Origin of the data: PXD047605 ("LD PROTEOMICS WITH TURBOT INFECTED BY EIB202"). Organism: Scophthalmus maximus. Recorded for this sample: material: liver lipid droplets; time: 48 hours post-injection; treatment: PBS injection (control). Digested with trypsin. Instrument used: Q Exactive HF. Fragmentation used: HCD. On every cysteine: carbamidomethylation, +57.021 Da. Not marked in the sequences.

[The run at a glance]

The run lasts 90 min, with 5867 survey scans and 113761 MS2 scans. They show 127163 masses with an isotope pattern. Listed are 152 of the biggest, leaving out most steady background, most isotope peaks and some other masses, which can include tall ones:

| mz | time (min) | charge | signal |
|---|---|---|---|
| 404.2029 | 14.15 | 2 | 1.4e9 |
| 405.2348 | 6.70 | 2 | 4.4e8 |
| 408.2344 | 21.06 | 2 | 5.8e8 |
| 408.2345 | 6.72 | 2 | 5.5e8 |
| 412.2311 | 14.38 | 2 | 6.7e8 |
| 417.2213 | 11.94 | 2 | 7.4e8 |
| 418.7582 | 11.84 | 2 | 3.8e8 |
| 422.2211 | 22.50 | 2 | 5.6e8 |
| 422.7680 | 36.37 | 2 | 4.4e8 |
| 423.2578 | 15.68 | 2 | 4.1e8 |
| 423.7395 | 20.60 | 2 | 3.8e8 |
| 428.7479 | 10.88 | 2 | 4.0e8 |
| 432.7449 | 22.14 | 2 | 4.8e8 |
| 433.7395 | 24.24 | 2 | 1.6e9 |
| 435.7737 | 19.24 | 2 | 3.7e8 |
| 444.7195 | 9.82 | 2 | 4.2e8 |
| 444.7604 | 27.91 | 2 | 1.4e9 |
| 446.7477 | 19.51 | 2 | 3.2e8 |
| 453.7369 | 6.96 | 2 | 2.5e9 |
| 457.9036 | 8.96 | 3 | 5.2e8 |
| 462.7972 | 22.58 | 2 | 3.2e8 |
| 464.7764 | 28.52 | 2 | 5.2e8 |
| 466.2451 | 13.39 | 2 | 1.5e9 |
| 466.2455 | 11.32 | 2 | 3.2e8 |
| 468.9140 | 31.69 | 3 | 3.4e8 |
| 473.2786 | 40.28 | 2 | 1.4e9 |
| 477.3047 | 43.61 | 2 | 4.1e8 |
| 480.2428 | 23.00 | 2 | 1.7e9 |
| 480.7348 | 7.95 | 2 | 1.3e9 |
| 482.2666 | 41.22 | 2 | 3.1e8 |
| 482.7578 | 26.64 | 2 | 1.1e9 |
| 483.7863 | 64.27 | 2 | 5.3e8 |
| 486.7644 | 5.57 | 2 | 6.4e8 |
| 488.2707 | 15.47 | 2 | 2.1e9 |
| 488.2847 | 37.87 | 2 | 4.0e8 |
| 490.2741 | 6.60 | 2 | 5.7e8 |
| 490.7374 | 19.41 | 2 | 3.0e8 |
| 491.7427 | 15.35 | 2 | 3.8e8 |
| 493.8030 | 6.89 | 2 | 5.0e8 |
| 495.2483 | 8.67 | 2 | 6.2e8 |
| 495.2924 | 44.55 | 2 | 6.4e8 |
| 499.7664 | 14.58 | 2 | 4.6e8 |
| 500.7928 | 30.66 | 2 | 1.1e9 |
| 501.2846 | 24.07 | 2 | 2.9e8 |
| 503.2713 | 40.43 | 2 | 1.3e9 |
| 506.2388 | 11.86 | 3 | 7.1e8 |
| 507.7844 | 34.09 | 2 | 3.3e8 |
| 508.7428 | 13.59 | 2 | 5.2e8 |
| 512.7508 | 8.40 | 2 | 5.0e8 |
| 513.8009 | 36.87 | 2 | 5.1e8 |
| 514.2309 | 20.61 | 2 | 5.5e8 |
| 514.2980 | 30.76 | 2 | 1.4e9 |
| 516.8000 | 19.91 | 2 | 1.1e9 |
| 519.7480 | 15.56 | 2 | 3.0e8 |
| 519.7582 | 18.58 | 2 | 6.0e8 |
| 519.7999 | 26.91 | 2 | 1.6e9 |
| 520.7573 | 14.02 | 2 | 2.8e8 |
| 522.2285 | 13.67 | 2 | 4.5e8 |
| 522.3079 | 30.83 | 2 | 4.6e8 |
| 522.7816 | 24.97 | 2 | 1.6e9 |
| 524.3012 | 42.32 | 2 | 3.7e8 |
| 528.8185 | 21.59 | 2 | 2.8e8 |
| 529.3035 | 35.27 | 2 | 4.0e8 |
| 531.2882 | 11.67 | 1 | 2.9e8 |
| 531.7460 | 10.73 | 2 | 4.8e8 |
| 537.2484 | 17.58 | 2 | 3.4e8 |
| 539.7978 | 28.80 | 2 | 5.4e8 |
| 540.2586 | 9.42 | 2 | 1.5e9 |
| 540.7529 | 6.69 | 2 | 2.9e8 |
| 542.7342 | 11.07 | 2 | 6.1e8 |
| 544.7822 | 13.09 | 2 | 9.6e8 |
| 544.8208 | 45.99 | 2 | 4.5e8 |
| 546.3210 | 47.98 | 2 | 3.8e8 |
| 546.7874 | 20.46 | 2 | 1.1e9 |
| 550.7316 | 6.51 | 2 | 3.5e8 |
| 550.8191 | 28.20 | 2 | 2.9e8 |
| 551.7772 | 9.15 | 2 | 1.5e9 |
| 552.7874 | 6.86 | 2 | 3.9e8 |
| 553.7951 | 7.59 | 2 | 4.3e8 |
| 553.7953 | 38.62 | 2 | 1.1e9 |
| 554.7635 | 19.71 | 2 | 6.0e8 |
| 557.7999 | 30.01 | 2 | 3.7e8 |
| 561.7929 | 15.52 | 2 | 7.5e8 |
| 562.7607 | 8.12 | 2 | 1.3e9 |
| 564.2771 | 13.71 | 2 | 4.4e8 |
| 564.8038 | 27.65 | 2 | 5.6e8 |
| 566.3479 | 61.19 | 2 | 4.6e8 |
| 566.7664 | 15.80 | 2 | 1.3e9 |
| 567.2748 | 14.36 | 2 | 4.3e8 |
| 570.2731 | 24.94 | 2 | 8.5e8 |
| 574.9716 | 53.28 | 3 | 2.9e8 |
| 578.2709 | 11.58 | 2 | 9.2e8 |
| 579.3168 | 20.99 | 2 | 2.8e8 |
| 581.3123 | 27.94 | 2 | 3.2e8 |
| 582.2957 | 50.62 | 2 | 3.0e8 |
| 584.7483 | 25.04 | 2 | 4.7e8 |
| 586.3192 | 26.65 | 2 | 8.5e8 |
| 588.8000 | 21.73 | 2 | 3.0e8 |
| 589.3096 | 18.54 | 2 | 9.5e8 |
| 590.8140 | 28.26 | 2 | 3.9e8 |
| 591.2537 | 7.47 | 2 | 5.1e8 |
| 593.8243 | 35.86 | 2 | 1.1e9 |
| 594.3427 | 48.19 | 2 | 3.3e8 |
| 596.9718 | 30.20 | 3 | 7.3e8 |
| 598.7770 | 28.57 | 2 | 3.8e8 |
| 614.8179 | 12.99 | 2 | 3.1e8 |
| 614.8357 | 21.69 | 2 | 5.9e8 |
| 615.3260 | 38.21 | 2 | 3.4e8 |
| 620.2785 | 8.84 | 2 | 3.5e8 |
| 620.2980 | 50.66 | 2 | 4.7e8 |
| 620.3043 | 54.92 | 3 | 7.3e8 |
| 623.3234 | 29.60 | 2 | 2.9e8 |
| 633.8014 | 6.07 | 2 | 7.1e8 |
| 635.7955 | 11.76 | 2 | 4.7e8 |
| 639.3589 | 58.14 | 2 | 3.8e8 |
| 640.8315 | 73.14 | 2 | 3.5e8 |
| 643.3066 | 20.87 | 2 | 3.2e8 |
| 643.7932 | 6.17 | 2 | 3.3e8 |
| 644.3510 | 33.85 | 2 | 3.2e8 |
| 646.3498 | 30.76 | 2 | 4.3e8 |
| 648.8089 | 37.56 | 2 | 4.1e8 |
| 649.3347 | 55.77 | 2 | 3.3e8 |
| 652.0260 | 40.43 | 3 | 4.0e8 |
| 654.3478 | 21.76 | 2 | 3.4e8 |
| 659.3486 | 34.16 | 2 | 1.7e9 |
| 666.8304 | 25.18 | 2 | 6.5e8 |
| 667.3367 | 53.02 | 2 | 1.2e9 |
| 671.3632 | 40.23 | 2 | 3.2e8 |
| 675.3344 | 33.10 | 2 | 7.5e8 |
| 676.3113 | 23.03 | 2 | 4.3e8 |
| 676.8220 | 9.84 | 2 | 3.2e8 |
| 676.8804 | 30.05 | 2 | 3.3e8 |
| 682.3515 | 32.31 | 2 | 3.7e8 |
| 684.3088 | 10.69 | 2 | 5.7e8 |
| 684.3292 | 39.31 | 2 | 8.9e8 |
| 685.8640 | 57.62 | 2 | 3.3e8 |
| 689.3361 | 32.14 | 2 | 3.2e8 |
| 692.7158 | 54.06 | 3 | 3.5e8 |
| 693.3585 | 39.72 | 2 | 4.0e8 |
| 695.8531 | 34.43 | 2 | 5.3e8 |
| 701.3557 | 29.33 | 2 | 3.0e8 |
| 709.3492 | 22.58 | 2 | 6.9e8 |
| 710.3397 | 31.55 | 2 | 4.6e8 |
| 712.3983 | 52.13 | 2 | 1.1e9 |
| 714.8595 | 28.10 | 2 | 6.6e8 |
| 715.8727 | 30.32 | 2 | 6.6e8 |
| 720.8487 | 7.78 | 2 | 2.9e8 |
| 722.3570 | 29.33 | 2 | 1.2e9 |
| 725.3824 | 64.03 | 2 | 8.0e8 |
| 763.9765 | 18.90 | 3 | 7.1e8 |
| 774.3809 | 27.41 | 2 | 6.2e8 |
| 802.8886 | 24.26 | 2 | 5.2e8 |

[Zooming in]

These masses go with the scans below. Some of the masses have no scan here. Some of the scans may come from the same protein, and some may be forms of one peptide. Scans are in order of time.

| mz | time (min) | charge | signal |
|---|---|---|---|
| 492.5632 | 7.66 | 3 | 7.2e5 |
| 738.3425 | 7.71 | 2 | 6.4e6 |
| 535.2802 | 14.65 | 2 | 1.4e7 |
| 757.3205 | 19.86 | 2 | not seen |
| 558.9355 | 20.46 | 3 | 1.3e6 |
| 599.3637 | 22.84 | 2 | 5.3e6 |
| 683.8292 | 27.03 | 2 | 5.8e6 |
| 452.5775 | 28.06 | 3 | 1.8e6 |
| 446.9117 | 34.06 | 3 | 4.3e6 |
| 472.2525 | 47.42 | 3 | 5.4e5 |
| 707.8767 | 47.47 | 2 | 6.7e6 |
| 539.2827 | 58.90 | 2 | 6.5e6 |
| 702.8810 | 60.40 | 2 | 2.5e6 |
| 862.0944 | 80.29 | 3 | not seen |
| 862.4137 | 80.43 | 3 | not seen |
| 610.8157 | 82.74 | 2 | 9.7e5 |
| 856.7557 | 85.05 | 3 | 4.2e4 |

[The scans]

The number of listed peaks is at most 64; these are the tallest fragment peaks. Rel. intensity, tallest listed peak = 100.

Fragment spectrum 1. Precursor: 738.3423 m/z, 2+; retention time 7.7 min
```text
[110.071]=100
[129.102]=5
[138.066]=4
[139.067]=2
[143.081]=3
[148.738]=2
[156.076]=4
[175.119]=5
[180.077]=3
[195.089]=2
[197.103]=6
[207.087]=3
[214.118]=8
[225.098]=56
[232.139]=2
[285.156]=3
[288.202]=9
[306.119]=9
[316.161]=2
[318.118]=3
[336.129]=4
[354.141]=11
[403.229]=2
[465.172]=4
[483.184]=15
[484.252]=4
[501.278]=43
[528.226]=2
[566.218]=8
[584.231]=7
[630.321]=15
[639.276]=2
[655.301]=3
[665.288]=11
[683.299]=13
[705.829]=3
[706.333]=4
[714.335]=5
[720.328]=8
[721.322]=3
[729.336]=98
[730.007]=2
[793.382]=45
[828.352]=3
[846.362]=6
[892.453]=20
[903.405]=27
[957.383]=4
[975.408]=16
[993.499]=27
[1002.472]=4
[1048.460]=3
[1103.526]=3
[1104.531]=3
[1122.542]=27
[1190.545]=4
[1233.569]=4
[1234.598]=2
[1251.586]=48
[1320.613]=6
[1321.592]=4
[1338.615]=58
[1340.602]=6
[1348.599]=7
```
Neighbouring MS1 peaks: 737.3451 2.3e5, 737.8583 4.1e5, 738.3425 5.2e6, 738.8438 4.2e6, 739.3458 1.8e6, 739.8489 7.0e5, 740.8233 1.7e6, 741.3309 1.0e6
Interpretation: HSEETVYEPATGR
Match probability: 0.99
Lower-ranked matches: none found
Source protein: Putative aldehyde dehydrogenase family 9 member A1-B-like (F2P81_000868, A0A2U9BKI2)
Peak labels: 175.119 (y1), 232.139 (y2), 501.278 (y5), 630.321 (y6), 793.382 (y7), 892.453 (y8), 993.499 (y9), 1122.542 (y10), 1251.586 (y11), 1338.615 (y12), 225.098 (b2), 354.141 (b3), 483.184 (b4), 584.231 (b5), 683.299 (b6), 846.362 (b7), 975.408 (b8), 316.161 (y3-NH3), 484.252 (y5-NH3), 1104.531 (y10-H2O), 1233.569 (y11-H2O), 1320.613 (y12-H2O), 1321.592 (y12-NH3), 207.087 (b2-H2O), 336.129 (b3-H2O), 465.172 (b4-H2O), 566.218 (b5-H2O), 665.288 (b6-H2O), 828.352 (b7-H2O), 197.103 (a2), 655.301 (a6), 729.336 (parent-H2O 2+), 110.071 (H immonium)

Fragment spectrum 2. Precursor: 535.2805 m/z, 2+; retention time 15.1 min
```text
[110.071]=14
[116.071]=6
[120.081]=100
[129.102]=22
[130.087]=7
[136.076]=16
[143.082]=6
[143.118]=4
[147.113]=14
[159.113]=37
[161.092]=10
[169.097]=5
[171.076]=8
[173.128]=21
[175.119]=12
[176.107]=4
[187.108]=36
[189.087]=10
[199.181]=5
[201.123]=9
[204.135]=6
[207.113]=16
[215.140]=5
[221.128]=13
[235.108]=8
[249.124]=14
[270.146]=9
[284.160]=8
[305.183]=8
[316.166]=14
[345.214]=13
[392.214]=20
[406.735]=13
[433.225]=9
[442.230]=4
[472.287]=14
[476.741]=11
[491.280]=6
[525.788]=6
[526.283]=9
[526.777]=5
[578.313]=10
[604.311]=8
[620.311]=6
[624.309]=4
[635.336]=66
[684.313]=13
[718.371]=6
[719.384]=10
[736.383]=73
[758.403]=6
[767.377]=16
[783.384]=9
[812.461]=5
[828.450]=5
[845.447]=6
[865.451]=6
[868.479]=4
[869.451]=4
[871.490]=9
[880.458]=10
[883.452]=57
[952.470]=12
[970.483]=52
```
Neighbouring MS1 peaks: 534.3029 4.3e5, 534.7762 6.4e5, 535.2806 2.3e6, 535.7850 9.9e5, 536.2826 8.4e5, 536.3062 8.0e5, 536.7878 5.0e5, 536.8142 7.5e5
Interpretation: VSFTGSVSTGK
Match probability: 0.99
Lower-ranked matches: none found
Source protein: Putative aldehyde dehydrogenase family 9 member A1-B-like (F2P81_000868, A0A2U9BKI2)
Peak labels: 147.113 (y1), 204.135 (y2), 305.183 (y3), 392.214 (y4), 491.280 (y5), 578.313 (y6), 635.336 (y7), 736.383 (y8), 883.452 (y9), 442.230 (y9 2+), 970.483 (y10), 187.108 (b2), 129.102 (y1-H2O), 130.087 (y1-NH3), 718.371 (y8-H2O), 433.225 (y9-H2O 2+), 952.470 (y10-H2O), 476.741 (y10-H2O 2+), 169.097 (b2-H2O), 316.166 (b3-H2O), 159.113 (a2), 161.092 (internal ST-CO), 171.076 (internal ST-H2O), 189.087 (internal ST), 207.113 (internal SF-CO), 221.128 (internal FT-CO), 235.108 (internal SF), 249.124 (internal FT), 120.081 (F immonium)

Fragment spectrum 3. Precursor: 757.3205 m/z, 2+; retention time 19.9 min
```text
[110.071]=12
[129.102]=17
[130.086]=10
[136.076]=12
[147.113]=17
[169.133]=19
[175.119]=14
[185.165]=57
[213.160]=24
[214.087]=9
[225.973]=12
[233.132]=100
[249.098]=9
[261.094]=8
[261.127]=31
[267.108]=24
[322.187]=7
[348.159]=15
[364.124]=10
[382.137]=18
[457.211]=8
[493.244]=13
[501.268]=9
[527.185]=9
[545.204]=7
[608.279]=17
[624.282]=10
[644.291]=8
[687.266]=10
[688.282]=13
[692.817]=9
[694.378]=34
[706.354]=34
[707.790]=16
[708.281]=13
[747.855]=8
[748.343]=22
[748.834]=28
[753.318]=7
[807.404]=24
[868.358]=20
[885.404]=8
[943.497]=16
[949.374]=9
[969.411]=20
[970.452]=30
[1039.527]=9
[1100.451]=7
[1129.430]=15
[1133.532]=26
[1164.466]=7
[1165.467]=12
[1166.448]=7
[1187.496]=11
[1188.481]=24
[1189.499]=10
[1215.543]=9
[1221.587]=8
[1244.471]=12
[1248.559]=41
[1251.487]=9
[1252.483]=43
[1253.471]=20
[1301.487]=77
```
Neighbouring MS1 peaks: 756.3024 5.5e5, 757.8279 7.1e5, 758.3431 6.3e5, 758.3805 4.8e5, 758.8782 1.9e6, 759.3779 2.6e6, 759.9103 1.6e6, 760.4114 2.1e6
Interpretation: VLGDCTDEMSCVK
Match probability: 0.99
Lower-ranked matches: none found
Source protein: Putative aldehyde dehydrogenase family 9 member A1-B-like (F2P81_000868, A0A2U9BKI2)
Peak labels: 147.113 (y1), 493.244 (y4), 624.282 (y5), 753.318 (y6), 868.358 (y7), 969.411 (y8), 1129.430 (y9), 1244.471 (y10), 1301.487 (y11), 707.790 (y12 2+), 213.160 (b2), 129.102 (y1-H2O), 130.086 (y1-NH3), 185.165 (a2)

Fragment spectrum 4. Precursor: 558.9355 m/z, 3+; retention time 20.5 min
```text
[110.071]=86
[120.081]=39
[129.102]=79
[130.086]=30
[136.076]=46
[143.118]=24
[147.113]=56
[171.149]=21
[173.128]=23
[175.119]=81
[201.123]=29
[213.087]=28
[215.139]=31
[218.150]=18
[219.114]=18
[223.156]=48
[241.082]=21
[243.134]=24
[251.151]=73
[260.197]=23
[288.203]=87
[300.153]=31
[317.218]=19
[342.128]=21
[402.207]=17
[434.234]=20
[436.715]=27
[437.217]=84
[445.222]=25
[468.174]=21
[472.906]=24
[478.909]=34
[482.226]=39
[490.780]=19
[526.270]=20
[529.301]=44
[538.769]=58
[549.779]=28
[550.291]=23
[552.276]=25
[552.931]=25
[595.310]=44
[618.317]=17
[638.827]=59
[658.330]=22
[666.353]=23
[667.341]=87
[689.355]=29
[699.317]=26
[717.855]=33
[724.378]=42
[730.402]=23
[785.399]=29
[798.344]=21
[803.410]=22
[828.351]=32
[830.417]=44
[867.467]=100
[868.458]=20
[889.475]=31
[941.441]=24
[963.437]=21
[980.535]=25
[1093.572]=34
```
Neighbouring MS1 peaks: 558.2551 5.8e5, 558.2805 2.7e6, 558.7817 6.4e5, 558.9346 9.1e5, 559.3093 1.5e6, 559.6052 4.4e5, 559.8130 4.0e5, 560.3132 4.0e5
Interpretation: [-17.0265]-QETGSLLCHHPDVAK
Match probability: 0.99
Lower-ranked matches: none found
Source protein: Putative aldehyde dehydrogenase family 9 member A1-B-like (F2P81_000868, A0A2U9BKI2)
Peak labels: 147.113 (y1), 218.150 (y2), 317.218 (y3), 529.301 (y5), 666.353 (y6), 803.410 (y7), 402.207 (y7 2+), 963.437 (y8), 482.226 (y8 2+), 538.769 (y9 2+), 595.310 (y10 2+), 638.827 (y11 2+), 667.341 (y12 2+), 717.855 (y13 2+), 478.909 (y13 3+), 241.082 (b2), 342.128 (b3), 129.102 (y1-H2O), 130.086 (y1-NH3), 201.123 (y2-NH3), 785.399 (y7-H2O), 658.330 (y12-H2O 2+), 468.174 (b5-H2O), 213.087 (a2), 552.931 (parent-H2O 3+), 110.071 (H immonium)

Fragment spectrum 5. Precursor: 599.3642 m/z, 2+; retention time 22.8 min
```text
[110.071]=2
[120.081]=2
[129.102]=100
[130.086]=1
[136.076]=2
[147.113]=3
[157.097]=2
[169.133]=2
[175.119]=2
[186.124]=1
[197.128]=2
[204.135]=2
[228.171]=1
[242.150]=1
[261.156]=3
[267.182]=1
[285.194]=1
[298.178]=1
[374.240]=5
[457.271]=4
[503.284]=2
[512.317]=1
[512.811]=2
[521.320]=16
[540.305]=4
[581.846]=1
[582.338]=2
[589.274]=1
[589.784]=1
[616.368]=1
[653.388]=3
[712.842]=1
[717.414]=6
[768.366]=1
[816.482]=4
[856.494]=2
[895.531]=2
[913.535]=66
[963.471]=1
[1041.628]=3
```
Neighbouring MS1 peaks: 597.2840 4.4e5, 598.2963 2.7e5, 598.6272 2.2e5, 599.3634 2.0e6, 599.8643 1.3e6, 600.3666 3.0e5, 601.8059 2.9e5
Interpretation: GVKPVTLELGGK
Match probability: 0.99
Lower-ranked matches: none found
Source protein: Putative aldehyde dehydrogenase family 9 member A1-B-like (F2P81_000868, A0A2U9BKI2)
Peak labels: 147.113 (y1), 204.135 (y2), 261.156 (y3), 374.240 (y4), 503.284 (y5), 616.368 (y6), 717.414 (y7), 816.482 (y8), 913.535 (y9), 457.271 (y9 2+), 1041.628 (y10), 521.320 (y10 2+), 157.097 (b2), 285.194 (b3), 130.086 (y1-NH3), 186.124 (y2-H2O), 895.531 (y9-H2O), 512.317 (y10-H2O 2+), 512.811 (y10-NH3 2+), 267.182 (b3-H2O), 129.102 (a2), 169.133 (internal PV-CO), 197.128 (internal PV), 228.171 (internal VK), 298.178 (internal PVT), 540.305 (internal PVTLE), 653.388 (internal PVTLEL)

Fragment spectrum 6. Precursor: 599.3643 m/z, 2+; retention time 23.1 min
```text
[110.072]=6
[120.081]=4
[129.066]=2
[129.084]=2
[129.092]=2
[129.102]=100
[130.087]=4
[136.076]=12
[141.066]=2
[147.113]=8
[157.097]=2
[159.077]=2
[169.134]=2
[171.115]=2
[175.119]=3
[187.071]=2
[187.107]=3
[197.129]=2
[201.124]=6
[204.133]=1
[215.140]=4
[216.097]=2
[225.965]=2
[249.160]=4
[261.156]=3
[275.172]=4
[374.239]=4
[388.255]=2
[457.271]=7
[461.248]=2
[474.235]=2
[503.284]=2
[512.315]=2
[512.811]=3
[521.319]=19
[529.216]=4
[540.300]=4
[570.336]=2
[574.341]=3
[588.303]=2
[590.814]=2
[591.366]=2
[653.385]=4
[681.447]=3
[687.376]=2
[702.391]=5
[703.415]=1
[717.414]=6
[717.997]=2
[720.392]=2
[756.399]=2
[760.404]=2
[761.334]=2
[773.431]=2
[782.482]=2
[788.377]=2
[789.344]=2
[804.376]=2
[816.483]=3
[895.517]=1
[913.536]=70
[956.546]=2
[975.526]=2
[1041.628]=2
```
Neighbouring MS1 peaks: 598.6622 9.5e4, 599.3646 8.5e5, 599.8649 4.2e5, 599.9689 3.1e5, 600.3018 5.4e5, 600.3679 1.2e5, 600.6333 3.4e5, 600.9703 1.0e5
The same precursor as scan 5 and at about the same time. Recurring here: scan 5's y4, y5, y7, y8, y9, y9 2+, y10 and y10 2+.
Interpretation: GVKPVTLELGGK
Match probability: 0.99
Lower-ranked matches: none found
Source protein: Putative aldehyde dehydrogenase family 9 member A1-B-like (F2P81_000868, A0A2U9BKI2)
Peak labels: 147.113 (y1), 204.133 (y2), 261.156 (y3), 374.239 (y4), 503.284 (y5), 717.414 (y7), 816.483 (y8), 913.536 (y9), 457.271 (y9 2+), 1041.628 (y10), 521.319 (y10 2+), 157.097 (b2), 130.087 (y1-NH3), 187.107 (y2-NH3), 895.517 (y9-H2O), 512.315 (y10-H2O 2+), 512.811 (y10-NH3 2+), 129.102 (a2), 169.134 (internal PV-CO), 171.115 (internal LG), 197.129 (internal PV), 201.124 (internal VT), 215.140 (internal TL), 540.300 (internal PVTLE), 653.385 (internal PVTLEL)

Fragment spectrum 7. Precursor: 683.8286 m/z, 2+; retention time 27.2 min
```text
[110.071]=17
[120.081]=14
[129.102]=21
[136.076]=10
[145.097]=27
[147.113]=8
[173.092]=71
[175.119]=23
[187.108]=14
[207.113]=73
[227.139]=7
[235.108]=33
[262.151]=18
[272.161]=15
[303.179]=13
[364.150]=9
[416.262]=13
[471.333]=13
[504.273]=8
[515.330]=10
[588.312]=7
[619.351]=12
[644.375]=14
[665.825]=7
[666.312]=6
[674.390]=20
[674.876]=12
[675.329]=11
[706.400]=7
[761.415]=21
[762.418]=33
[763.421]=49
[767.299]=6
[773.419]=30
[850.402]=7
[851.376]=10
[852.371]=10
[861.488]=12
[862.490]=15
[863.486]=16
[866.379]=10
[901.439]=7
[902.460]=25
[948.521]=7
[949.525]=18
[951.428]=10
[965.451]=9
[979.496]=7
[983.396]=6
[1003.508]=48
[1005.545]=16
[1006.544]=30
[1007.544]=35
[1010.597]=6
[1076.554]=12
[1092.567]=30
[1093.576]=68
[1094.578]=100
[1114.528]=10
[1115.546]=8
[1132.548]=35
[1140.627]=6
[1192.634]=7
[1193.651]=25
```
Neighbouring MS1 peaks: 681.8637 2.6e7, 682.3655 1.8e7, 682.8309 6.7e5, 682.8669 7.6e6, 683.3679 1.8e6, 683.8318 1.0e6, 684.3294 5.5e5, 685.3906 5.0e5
Interpretation: SFETEEEVLQR
Match probability: 0.99
Lower-ranked matches: none found
Source protein: Putative aldehyde dehydrogenase family 9 member A1-B-like (F2P81_000868, A0A2U9BKI2)
Peak labels: 175.119 (y1), 303.179 (y2), 416.262 (y3), 515.330 (y4), 644.375 (y5), 773.419 (y6), 902.460 (y7), 1003.508 (y8), 1132.548 (y9), 235.108 (b2), 364.150 (b3), 1114.528 (y9-H2O), 207.113 (a2), 120.081 (F immonium)

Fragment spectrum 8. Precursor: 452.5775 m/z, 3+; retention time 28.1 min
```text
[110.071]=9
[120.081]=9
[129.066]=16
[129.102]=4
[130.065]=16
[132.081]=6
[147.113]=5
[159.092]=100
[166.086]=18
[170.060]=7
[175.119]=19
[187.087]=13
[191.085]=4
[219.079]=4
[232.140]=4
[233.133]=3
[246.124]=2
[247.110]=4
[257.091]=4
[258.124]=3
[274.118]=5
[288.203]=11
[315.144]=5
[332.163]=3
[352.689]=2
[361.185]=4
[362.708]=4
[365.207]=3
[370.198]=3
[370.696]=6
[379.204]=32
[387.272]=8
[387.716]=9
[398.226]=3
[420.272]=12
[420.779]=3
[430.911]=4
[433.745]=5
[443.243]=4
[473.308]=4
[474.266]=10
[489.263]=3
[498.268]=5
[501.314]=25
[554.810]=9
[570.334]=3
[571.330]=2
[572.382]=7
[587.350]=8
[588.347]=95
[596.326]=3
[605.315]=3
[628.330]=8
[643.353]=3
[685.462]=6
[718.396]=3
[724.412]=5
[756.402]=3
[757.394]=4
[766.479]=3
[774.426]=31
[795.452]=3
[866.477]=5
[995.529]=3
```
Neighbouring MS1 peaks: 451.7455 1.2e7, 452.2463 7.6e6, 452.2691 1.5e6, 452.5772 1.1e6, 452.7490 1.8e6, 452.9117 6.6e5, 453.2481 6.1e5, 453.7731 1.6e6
Interpretation: VM[+15.9949]IEAAHIIEGR at M+1
Match probability: 0.99
Lower-ranked matches: none found
Source protein: Putative aldehyde dehydrogenase family 9 member A1-B-like (F2P81_000868, A0A2U9BKI2)
Peak labels: 175.119 (y1), 232.140 (y2), 361.185 (y3), 474.266 (y4), 587.350 (y5), 724.412 (y6), 362.708 (y6 2+), 795.452 (y7), 398.226 (y7 2+), 866.477 (y8), 433.745 (y8 2+), 995.529 (y9), 498.268 (y9 2+), 554.810 (y10 2+), 628.330 (y11 2+), 247.110 (b2), 570.334 (y5-NH3), 489.263 (y9-H2O 2+), 596.326 (y11-CH4SO 2+), 430.911 (parent-CH4SO 3+), 110.071 (H immonium)

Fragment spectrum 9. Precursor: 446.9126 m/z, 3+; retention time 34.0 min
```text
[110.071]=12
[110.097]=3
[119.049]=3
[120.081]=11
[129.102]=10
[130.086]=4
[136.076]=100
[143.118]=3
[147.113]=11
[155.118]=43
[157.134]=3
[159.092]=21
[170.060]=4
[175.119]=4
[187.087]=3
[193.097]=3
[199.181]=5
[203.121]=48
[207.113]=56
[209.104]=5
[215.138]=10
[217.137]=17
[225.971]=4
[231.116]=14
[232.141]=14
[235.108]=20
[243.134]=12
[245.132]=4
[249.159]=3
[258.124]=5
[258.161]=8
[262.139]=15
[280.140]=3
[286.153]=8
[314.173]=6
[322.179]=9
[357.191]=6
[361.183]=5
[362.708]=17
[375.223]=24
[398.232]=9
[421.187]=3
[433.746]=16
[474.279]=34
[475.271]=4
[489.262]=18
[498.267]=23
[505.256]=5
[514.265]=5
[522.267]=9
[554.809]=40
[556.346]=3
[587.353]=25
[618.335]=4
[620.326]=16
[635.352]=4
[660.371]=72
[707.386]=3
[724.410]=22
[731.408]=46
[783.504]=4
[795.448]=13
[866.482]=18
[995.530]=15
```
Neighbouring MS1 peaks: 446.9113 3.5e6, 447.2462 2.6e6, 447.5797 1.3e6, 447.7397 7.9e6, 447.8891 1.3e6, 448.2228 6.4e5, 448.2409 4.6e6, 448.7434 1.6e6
Interpretation: VMIEAAHIIEGR
Match probability: 0.99
Lower-ranked matches: none found
Source protein: Putative aldehyde dehydrogenase family 9 member A1-B-like (F2P81_000868, A0A2U9BKI2)
Peak labels: 175.119 (y1), 232.141 (y2), 361.183 (y3), 587.353 (y5), 724.410 (y6), 362.708 (y6 2+), 795.448 (y7), 866.482 (y8), 433.746 (y8 2+), 995.530 (y9), 498.267 (y9 2+), 554.809 (y10 2+), 620.326 (y11 2+), 231.116 (b2), 707.386 (y6-NH3), 489.262 (y9-H2O 2+), 203.121 (a2), 280.140 (internal AAH), 314.173 (internal IEA), 110.071 (H immonium)

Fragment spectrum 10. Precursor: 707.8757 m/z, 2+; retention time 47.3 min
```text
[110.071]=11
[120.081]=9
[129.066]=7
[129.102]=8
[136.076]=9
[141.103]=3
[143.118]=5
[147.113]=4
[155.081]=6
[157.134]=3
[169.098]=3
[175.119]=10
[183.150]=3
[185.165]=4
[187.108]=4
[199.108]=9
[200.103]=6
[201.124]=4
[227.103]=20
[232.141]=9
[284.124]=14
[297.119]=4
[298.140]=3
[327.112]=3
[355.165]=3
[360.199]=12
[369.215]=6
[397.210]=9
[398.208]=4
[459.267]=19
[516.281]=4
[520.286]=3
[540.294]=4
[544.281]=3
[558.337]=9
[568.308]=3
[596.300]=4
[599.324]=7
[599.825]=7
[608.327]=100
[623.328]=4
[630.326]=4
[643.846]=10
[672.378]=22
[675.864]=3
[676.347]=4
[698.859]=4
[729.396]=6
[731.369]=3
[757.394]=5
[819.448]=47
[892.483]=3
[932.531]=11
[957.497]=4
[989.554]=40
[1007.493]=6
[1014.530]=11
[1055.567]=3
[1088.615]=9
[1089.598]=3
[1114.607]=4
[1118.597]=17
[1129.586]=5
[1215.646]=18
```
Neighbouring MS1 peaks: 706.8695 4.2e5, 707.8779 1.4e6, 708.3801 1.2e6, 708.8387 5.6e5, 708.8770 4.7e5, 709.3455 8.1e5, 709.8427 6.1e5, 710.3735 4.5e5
Interpretation: AGAPEGLFNVVQGR
Match probability: 0.99
Lower-ranked matches: none found
Source protein: Putative aldehyde dehydrogenase family 9 member A1-B-like (F2P81_000868, A0A2U9BKI2)
Peak labels: 175.119 (y1), 232.141 (y2), 360.199 (y3), 459.267 (y4), 558.337 (y5), 672.378 (y6), 819.448 (y7), 932.531 (y8), 989.554 (y9), 1118.597 (y10), 1215.646 (y11), 608.327 (y11 2+), 643.846 (y12 2+), 129.066 (b2), 200.103 (b3), 596.300 (b7), 599.324 (y11-H2O 2+), 568.308 (a7), 141.103 (internal AP-CO), 169.098 (internal AP), 199.108 (internal PE-CO), 227.103 (internal PE), 284.124 (internal PEG), 298.140 (internal APE), 397.210 (internal PEGL), 544.281 (internal PEGLF), 120.081 (F immonium), 599.825 (y11-H2O 2+ 13C)

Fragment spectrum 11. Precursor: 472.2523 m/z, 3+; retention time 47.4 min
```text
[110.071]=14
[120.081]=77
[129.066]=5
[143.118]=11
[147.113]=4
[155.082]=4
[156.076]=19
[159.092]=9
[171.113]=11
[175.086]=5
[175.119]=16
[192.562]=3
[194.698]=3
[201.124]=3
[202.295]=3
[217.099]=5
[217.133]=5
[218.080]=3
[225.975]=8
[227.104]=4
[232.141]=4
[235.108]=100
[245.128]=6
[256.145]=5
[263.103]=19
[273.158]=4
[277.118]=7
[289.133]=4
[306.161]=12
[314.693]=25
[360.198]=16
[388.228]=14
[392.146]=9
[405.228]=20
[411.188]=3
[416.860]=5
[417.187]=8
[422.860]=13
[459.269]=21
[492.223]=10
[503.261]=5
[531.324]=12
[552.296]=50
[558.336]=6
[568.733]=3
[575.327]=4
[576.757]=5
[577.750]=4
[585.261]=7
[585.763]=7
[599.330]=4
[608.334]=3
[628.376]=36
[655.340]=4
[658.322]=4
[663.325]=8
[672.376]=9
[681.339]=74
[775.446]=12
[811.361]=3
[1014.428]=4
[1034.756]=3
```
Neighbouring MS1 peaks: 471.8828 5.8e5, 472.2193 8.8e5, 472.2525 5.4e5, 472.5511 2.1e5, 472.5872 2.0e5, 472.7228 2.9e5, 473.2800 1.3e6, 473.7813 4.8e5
Same neutral mass as scan 10, in a different charge state and at about the same time. Recurring here: that scan's b2, y1, y2, y3, y4, y5, y6 and y11 2+.
Interpretation: AGAPEGLFNVVQGR
Match probability: 0.99
Lower-ranked matches: none found
Source protein: Putative aldehyde dehydrogenase family 9 member A1-B-like (F2P81_000868, A0A2U9BKI2)
Peak labels: 175.119 (y1), 232.141 (y2), 360.198 (y3), 459.269 (y4), 558.336 (y5), 672.376 (y6), 608.334 (y11 2+), 129.066 (b2), 655.340 (y6-NH3), 599.330 (y11-H2O 2+), 658.322 (internal PEGLFN), 120.081 (F immonium)

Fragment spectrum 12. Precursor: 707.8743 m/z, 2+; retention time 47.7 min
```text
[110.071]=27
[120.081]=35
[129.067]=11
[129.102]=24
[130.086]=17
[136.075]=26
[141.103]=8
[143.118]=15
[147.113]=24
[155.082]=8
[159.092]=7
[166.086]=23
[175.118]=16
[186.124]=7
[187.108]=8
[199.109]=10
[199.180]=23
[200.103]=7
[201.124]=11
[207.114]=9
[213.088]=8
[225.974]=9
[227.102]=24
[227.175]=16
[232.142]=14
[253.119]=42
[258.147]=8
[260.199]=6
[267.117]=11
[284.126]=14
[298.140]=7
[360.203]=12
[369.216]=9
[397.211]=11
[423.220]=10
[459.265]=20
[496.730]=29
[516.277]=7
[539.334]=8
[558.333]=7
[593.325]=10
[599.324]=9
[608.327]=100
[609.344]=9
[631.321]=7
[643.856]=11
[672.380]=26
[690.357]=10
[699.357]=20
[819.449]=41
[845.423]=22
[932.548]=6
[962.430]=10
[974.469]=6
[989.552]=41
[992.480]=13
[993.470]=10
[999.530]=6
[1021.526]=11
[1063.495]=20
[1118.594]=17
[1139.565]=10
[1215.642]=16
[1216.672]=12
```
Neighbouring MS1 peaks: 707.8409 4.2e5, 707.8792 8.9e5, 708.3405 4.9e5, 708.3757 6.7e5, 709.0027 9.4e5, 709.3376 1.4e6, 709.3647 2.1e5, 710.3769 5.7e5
Same neutral mass as scan 11, in a different charge state and at about the same time. The peaks in common include that scan's b2, y1, y2, y3, y4, y5, y6 and y11 2+.
Interpretation: AGAPEGLFNVVQGR
Match probability: 0.99
Lower-ranked matches: none found
Source protein: Putative aldehyde dehydrogenase family 9 member A1-B-like (F2P81_000868, A0A2U9BKI2)
Peak labels: 175.118 (y1), 232.142 (y2), 360.203 (y3), 459.265 (y4), 558.333 (y5), 672.380 (y6), 819.449 (y7), 932.548 (y8), 989.552 (y9), 1118.594 (y10), 1215.642 (y11), 608.327 (y11 2+), 643.856 (y12 2+), 129.067 (b2), 200.103 (b3), 599.324 (y11-H2O 2+), 699.357 (parent-NH3 2+), 284.126 (internal PEG), 298.140 (internal APE), 397.211 (internal PEGL), 120.081 (F immonium)

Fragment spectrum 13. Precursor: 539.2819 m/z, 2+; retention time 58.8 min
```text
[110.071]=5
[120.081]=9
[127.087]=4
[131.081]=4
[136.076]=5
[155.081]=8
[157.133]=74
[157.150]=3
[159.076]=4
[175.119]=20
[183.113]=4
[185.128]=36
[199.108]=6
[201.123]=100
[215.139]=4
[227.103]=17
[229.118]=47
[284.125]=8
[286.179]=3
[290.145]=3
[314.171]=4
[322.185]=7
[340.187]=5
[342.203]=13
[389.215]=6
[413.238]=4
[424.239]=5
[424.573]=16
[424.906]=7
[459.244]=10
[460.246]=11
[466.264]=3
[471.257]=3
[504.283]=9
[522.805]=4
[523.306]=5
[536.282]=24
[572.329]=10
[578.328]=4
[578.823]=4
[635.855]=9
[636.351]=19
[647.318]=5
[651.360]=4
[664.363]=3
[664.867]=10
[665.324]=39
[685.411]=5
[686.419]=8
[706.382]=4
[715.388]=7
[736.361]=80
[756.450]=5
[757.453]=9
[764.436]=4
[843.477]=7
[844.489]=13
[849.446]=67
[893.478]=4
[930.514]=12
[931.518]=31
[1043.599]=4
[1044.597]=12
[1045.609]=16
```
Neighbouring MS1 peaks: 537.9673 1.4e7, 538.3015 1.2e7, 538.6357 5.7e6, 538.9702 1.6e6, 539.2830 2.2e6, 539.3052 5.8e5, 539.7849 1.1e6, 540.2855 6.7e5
Interpretation: DILAEFVDR
Match probability: 0.99
Lower-ranked matches: none found
Source protein: Putative aldehyde dehydrogenase family 9 member A1-B-like (F2P81_000868, A0A2U9BKI2)
Peak labels: 175.119 (y1), 290.145 (y2), 389.215 (y3), 536.282 (y4), 665.324 (y5), 736.361 (y6), 849.446 (y7), 229.118 (b2), 342.203 (b3), 413.238 (b4), 647.318 (y5-H2O), 201.123 (a2), 120.081 (F immonium)
Probably mixed in: ALELFPM[+15.9949]LK, charge 2, m/z 539.31; its peaks: 185.128 (b2), 314.171 (b3), 504.283 (y4), 764.436 (y6), 893.478 (y7)

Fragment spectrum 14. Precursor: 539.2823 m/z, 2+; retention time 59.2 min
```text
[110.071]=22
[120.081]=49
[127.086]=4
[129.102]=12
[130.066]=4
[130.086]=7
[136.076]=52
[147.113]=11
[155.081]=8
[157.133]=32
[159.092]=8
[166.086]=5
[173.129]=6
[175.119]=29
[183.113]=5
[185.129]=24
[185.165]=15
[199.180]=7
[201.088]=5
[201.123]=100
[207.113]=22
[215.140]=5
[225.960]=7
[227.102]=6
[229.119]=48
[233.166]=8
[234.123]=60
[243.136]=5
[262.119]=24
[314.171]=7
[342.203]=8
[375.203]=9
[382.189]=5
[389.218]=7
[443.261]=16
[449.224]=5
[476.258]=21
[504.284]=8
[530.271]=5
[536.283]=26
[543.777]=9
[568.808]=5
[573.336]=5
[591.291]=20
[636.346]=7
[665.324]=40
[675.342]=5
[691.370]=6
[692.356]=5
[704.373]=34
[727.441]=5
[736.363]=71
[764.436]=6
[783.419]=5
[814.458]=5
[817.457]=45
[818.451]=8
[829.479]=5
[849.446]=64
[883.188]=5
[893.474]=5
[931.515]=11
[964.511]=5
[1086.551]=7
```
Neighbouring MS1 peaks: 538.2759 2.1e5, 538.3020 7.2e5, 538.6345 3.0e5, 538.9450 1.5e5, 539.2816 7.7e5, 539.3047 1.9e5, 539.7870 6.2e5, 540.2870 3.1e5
The same precursor as scan 13 and at about the same time. The peaks in common include that scan's b2, b3, y1, y3, y4, y5, y6 and y7.
Interpretation: DILAEFVDR
Match probability: 0.99
Lower-ranked matches: none found
Source protein: Putative aldehyde dehydrogenase family 9 member A1-B-like (F2P81_000868, A0A2U9BKI2)
Peak labels: 175.119 (y1), 389.218 (y3), 536.283 (y4), 665.324 (y5), 736.363 (y6), 849.446 (y7), 229.119 (b2), 342.203 (b3), 201.123 (a2), 157.133 (internal LA-CO), 185.129 (internal LA), 201.088 (internal AE), 314.171 (internal LAE), 120.081 (F immonium)

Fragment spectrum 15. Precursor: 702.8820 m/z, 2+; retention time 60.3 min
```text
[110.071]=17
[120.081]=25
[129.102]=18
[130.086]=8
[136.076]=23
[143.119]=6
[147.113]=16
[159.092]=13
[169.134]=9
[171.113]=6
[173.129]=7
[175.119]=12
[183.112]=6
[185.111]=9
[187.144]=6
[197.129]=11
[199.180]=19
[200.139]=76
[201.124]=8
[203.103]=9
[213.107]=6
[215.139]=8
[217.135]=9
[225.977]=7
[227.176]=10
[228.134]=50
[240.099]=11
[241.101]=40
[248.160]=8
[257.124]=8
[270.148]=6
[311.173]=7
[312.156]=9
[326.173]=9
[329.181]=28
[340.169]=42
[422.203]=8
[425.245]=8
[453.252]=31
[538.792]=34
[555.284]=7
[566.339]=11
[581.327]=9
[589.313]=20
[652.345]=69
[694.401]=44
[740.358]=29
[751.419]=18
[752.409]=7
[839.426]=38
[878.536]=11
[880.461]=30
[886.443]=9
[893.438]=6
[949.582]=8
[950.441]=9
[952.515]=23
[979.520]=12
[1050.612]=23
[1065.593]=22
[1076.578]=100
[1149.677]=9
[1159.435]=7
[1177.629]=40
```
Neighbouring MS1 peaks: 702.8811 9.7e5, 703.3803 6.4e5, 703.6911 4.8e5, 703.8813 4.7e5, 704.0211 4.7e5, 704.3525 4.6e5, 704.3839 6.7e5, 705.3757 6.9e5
Interpretation: NITPVEVPFGGFK
Match probability: 0.99
Lower-ranked matches: none found
Source protein: Putative aldehyde dehydrogenase family 9 member A1-B-like (F2P81_000868, A0A2U9BKI2)
Peak labels: 147.113 (y1), 555.284 (y5), 652.345 (y6), 751.419 (y7), 880.461 (y8), 979.520 (y9), 1076.578 (y10), 538.792 (y10 2+), 1177.629 (y11), 589.313 (y11 2+), 228.134 (b2), 329.181 (b3), 129.102 (y1-H2O), 130.086 (y1-NH3), 311.173 (b3-H2O), 312.156 (b3-NH3), 200.139 (a2), 169.134 (internal PV-CO), 187.144 (internal IT-CO), 197.129 (internal PV), 215.139 (internal IT), 326.173 (internal PVE), 120.081 (F immonium)

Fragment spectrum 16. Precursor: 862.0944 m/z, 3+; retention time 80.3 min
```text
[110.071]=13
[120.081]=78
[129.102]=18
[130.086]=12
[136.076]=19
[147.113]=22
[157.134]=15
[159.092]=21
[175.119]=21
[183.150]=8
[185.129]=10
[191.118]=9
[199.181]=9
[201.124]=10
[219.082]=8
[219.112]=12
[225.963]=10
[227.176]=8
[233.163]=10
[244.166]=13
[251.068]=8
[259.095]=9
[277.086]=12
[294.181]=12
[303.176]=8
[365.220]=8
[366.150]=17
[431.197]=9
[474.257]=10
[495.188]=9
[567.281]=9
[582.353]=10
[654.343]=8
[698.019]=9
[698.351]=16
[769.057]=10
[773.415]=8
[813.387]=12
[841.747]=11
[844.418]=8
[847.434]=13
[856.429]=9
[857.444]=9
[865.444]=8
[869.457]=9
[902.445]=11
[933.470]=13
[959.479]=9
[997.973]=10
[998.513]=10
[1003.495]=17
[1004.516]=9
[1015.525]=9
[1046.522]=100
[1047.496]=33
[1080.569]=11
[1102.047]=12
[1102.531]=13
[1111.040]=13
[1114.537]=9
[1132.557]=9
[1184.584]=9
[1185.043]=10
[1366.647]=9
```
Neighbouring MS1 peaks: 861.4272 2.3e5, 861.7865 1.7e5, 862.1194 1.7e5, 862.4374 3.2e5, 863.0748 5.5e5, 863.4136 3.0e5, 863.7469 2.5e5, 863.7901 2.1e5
Against scan 7, the neutral mass is about 1217.62 Da heavier. The peaks in common include scan 7's y1, y2, y6, y7, y8 and y9.
Interpretation: EEIFGPVM[+15.9949]SVLSFETEEEVLQR
Match probability: 0.90
Lower-ranked matches: none found
Source protein: Putative aldehyde dehydrogenase family 9 member A1-B-like (F2P81_000868, A0A2U9BKI2)
Peak labels: 175.119 (y1), 303.176 (y2), 773.415 (y6), 902.445 (y7), 1003.495 (y8), 1132.557 (y9), 1366.647 (y11), 259.095 (b2), 1114.537 (y9-H2O), 856.429 (parent-NH3 3+), 431.197 (internal PVM[+15.9949]S), 120.081 (F immonium)

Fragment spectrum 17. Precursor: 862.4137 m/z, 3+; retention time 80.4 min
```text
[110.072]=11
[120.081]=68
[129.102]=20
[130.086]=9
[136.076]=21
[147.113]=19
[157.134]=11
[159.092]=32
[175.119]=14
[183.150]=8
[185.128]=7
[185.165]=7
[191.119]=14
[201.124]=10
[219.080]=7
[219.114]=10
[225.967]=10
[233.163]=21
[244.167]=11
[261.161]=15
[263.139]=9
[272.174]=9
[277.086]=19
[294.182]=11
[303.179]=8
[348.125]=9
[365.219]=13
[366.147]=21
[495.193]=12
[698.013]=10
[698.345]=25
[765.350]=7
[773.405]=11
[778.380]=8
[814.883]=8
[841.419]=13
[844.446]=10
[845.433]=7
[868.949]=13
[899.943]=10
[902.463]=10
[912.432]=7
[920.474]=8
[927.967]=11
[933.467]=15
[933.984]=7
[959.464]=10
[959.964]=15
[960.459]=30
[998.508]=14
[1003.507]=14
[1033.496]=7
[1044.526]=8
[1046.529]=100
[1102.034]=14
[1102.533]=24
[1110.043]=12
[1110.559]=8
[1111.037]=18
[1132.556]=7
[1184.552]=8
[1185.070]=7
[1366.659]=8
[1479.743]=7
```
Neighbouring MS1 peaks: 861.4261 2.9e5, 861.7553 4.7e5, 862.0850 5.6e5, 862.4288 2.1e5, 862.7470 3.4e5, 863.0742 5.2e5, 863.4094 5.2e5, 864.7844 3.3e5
Interpretation: EEIFGPVM[+15.9949]SVLSFETEEEVLQR at M+1
Match probability: 0.85
Lower-ranked matches: none found
Source protein: Putative aldehyde dehydrogenase family 9 member A1-B-like (F2P81_000868, A0A2U9BKI2)
Peak labels: 175.119 (y1), 303.179 (y2), 773.405 (y6), 902.463 (y7), 1003.507 (y8), 1132.556 (y9), 1366.659 (y11), 1479.743 (y12), 1033.496 (y18 2+), 120.081 (F immonium)

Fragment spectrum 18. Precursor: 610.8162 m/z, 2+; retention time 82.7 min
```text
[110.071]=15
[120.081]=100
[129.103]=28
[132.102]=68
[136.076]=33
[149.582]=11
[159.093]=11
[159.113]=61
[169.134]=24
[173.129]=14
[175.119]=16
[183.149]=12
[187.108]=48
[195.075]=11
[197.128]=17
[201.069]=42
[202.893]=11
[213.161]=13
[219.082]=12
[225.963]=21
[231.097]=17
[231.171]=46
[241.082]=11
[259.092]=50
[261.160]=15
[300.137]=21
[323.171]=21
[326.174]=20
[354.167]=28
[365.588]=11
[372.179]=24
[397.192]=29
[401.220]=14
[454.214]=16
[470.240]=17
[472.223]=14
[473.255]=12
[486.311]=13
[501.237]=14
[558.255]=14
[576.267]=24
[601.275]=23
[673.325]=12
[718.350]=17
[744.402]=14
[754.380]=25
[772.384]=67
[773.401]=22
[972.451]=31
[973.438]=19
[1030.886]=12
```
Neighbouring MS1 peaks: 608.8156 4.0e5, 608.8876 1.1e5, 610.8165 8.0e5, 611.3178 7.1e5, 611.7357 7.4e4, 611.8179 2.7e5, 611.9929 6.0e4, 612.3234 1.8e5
Interpretation: EEIFGPVMSVL
Match probability: 0.99
Lower-ranked matches: none found
Source protein: Putative aldehyde dehydrogenase family 9 member A1-B-like (F2P81_000868, A0A2U9BKI2)
Peak labels: 132.102 (y1), 231.171 (y2), 259.092 (b2), 372.179 (b3), 576.267 (b5), 673.325 (b6), 772.384 (b7), 213.161 (y2-H2O), 241.082 (b2-H2O), 354.167 (b3-H2O), 501.237 (b4-H2O), 558.255 (b5-H2O), 754.380 (b7-H2O), 972.451 (b9-H2O), 231.097 (a2), 159.113 (internal SV-CO), 169.134 (internal PV-CO), 187.108 (internal SV), 197.128 (internal PV), 201.069 (internal MS-H2O), 219.082 (internal MS), 261.160 (internal IF), 401.220 (internal FGPV), 120.081 (F immonium)

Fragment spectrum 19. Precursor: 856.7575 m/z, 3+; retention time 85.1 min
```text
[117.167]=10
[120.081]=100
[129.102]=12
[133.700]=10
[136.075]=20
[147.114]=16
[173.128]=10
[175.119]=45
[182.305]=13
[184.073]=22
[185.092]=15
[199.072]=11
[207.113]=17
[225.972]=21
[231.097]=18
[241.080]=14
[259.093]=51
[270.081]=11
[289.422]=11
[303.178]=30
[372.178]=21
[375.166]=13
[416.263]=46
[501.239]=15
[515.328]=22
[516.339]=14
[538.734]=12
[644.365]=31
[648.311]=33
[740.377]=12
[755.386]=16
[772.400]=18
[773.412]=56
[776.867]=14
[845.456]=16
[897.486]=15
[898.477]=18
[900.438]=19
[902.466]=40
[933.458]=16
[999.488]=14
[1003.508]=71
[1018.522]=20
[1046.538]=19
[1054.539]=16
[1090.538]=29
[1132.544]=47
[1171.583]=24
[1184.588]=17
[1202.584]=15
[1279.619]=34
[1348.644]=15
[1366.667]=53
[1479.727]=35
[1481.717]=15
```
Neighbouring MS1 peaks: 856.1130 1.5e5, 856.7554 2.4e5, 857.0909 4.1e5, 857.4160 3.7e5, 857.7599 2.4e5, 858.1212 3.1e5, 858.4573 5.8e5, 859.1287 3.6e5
Compared with scan 16, the neutral mass is about 16.01 Da lighter. Shared peaks include that scan's b2, y1, y2, y6, y8, y9 and y11.
Interpretation: EEIFGPVMSVLSFETEEEVLQR
Match probability: 0.99
Lower-ranked matches: none found
Source protein: Putative aldehyde dehydrogenase family 9 member A1-B-like (F2P81_000868, A0A2U9BKI2)
Peak labels: 175.119 (y1), 303.178 (y2), 416.263 (y3), 515.328 (y4), 644.365 (y5), 773.412 (y6), 902.466 (y7), 1003.508 (y8), 1132.544 (y9), 1279.619 (y10), 1366.667 (y11), 1479.727 (y12), 740.377 (y12 2+), 259.093 (b2), 372.178 (b3), 772.400 (b7), 1348.644 (y11-H2O), 1090.538 (y19-NH3 2+), 241.080 (b2-H2O), 501.239 (b4-H2O), 1184.588 (b11-H2O), 231.097 (a2), 120.081 (F immonium)

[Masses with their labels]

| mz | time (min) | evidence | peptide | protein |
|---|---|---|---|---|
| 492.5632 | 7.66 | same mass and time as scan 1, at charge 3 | HSEETVYEPATGR | Putative aldehyde dehydrogenase family 9 member A1-B-like (A0A2U9BKI2) |
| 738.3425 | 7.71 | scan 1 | HSEETVYEPATGR | Putative aldehyde dehydrogenase family 9 member A1-B-like (A0A2U9BKI2) |
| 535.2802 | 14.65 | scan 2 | VSFTGSVSTGK | Putative aldehyde dehydrogenase family 9 member A1-B-like (A0A2U9BKI2) |
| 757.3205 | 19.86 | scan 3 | VLGDCTDEMSCVK | Putative aldehyde dehydrogenase family 9 member A1-B-like (A0A2U9BKI2) |
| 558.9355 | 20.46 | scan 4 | [-17.0265]-QETGSLLCHHPDVAK | Putative aldehyde dehydrogenase family 9 member A1-B-like (A0A2U9BKI2) |
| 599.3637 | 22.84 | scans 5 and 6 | GVKPVTLELGGK | Putative aldehyde dehydrogenase family 9 member A1-B-like (A0A2U9BKI2) |
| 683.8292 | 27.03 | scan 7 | SFETEEEVLQR | Putative aldehyde dehydrogenase family 9 member A1-B-like (A0A2U9BKI2) |
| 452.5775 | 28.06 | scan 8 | VM[+15.9949]IEAAHIIEGR at M+1 | Putative aldehyde dehydrogenase family 9 member A1-B-like (A0A2U9BKI2) |
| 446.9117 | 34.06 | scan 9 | VMIEAAHIIEGR | Putative aldehyde dehydrogenase family 9 member A1-B-like (A0A2U9BKI2) |
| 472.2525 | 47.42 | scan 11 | AGAPEGLFNVVQGR | Putative aldehyde dehydrogenase family 9 member A1-B-like (A0A2U9BKI2) |
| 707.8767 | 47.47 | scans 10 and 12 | AGAPEGLFNVVQGR | Putative aldehyde dehydrogenase family 9 member A1-B-like (A0A2U9BKI2) |
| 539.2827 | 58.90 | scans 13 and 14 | DILAEFVDR | Putative aldehyde dehydrogenase family 9 member A1-B-like (A0A2U9BKI2) |
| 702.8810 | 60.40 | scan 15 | NITPVEVPFGGFK | Putative aldehyde dehydrogenase family 9 member A1-B-like (A0A2U9BKI2) |
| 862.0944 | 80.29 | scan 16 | EEIFGPVM[+15.9949]SVLSFETEEEVLQR | Putative aldehyde dehydrogenase family 9 member A1-B-like (A0A2U9BKI2) |
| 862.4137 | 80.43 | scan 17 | EEIFGPVM[+15.9949]SVLSFETEEEVLQR at M+1 | Putative aldehyde dehydrogenase family 9 member A1-B-like (A0A2U9BKI2) |
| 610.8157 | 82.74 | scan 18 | EEIFGPVMSVL | Putative aldehyde dehydrogenase family 9 member A1-B-like (A0A2U9BKI2) |
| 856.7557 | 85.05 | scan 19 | EEIFGPVMSVLSFETEEEVLQR | Putative aldehyde dehydrogenase family 9 member A1-B-like (A0A2U9BKI2) |

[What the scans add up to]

- Scans 1, 2, 3, 4, 5, 6, 7, 8, 9, 10, 11, 12, 13, 14, 15, 16, 17, 18 and 19: 12 peptides of Putative aldehyde dehydrogenase family 9 member A1-B-like (F2P81_000868, A0A2U9BKI2). These scans cover residues 50-62, 100-111, 223-262, 271-282, 323-331, 401-435 and 473-485 of its 518 residues.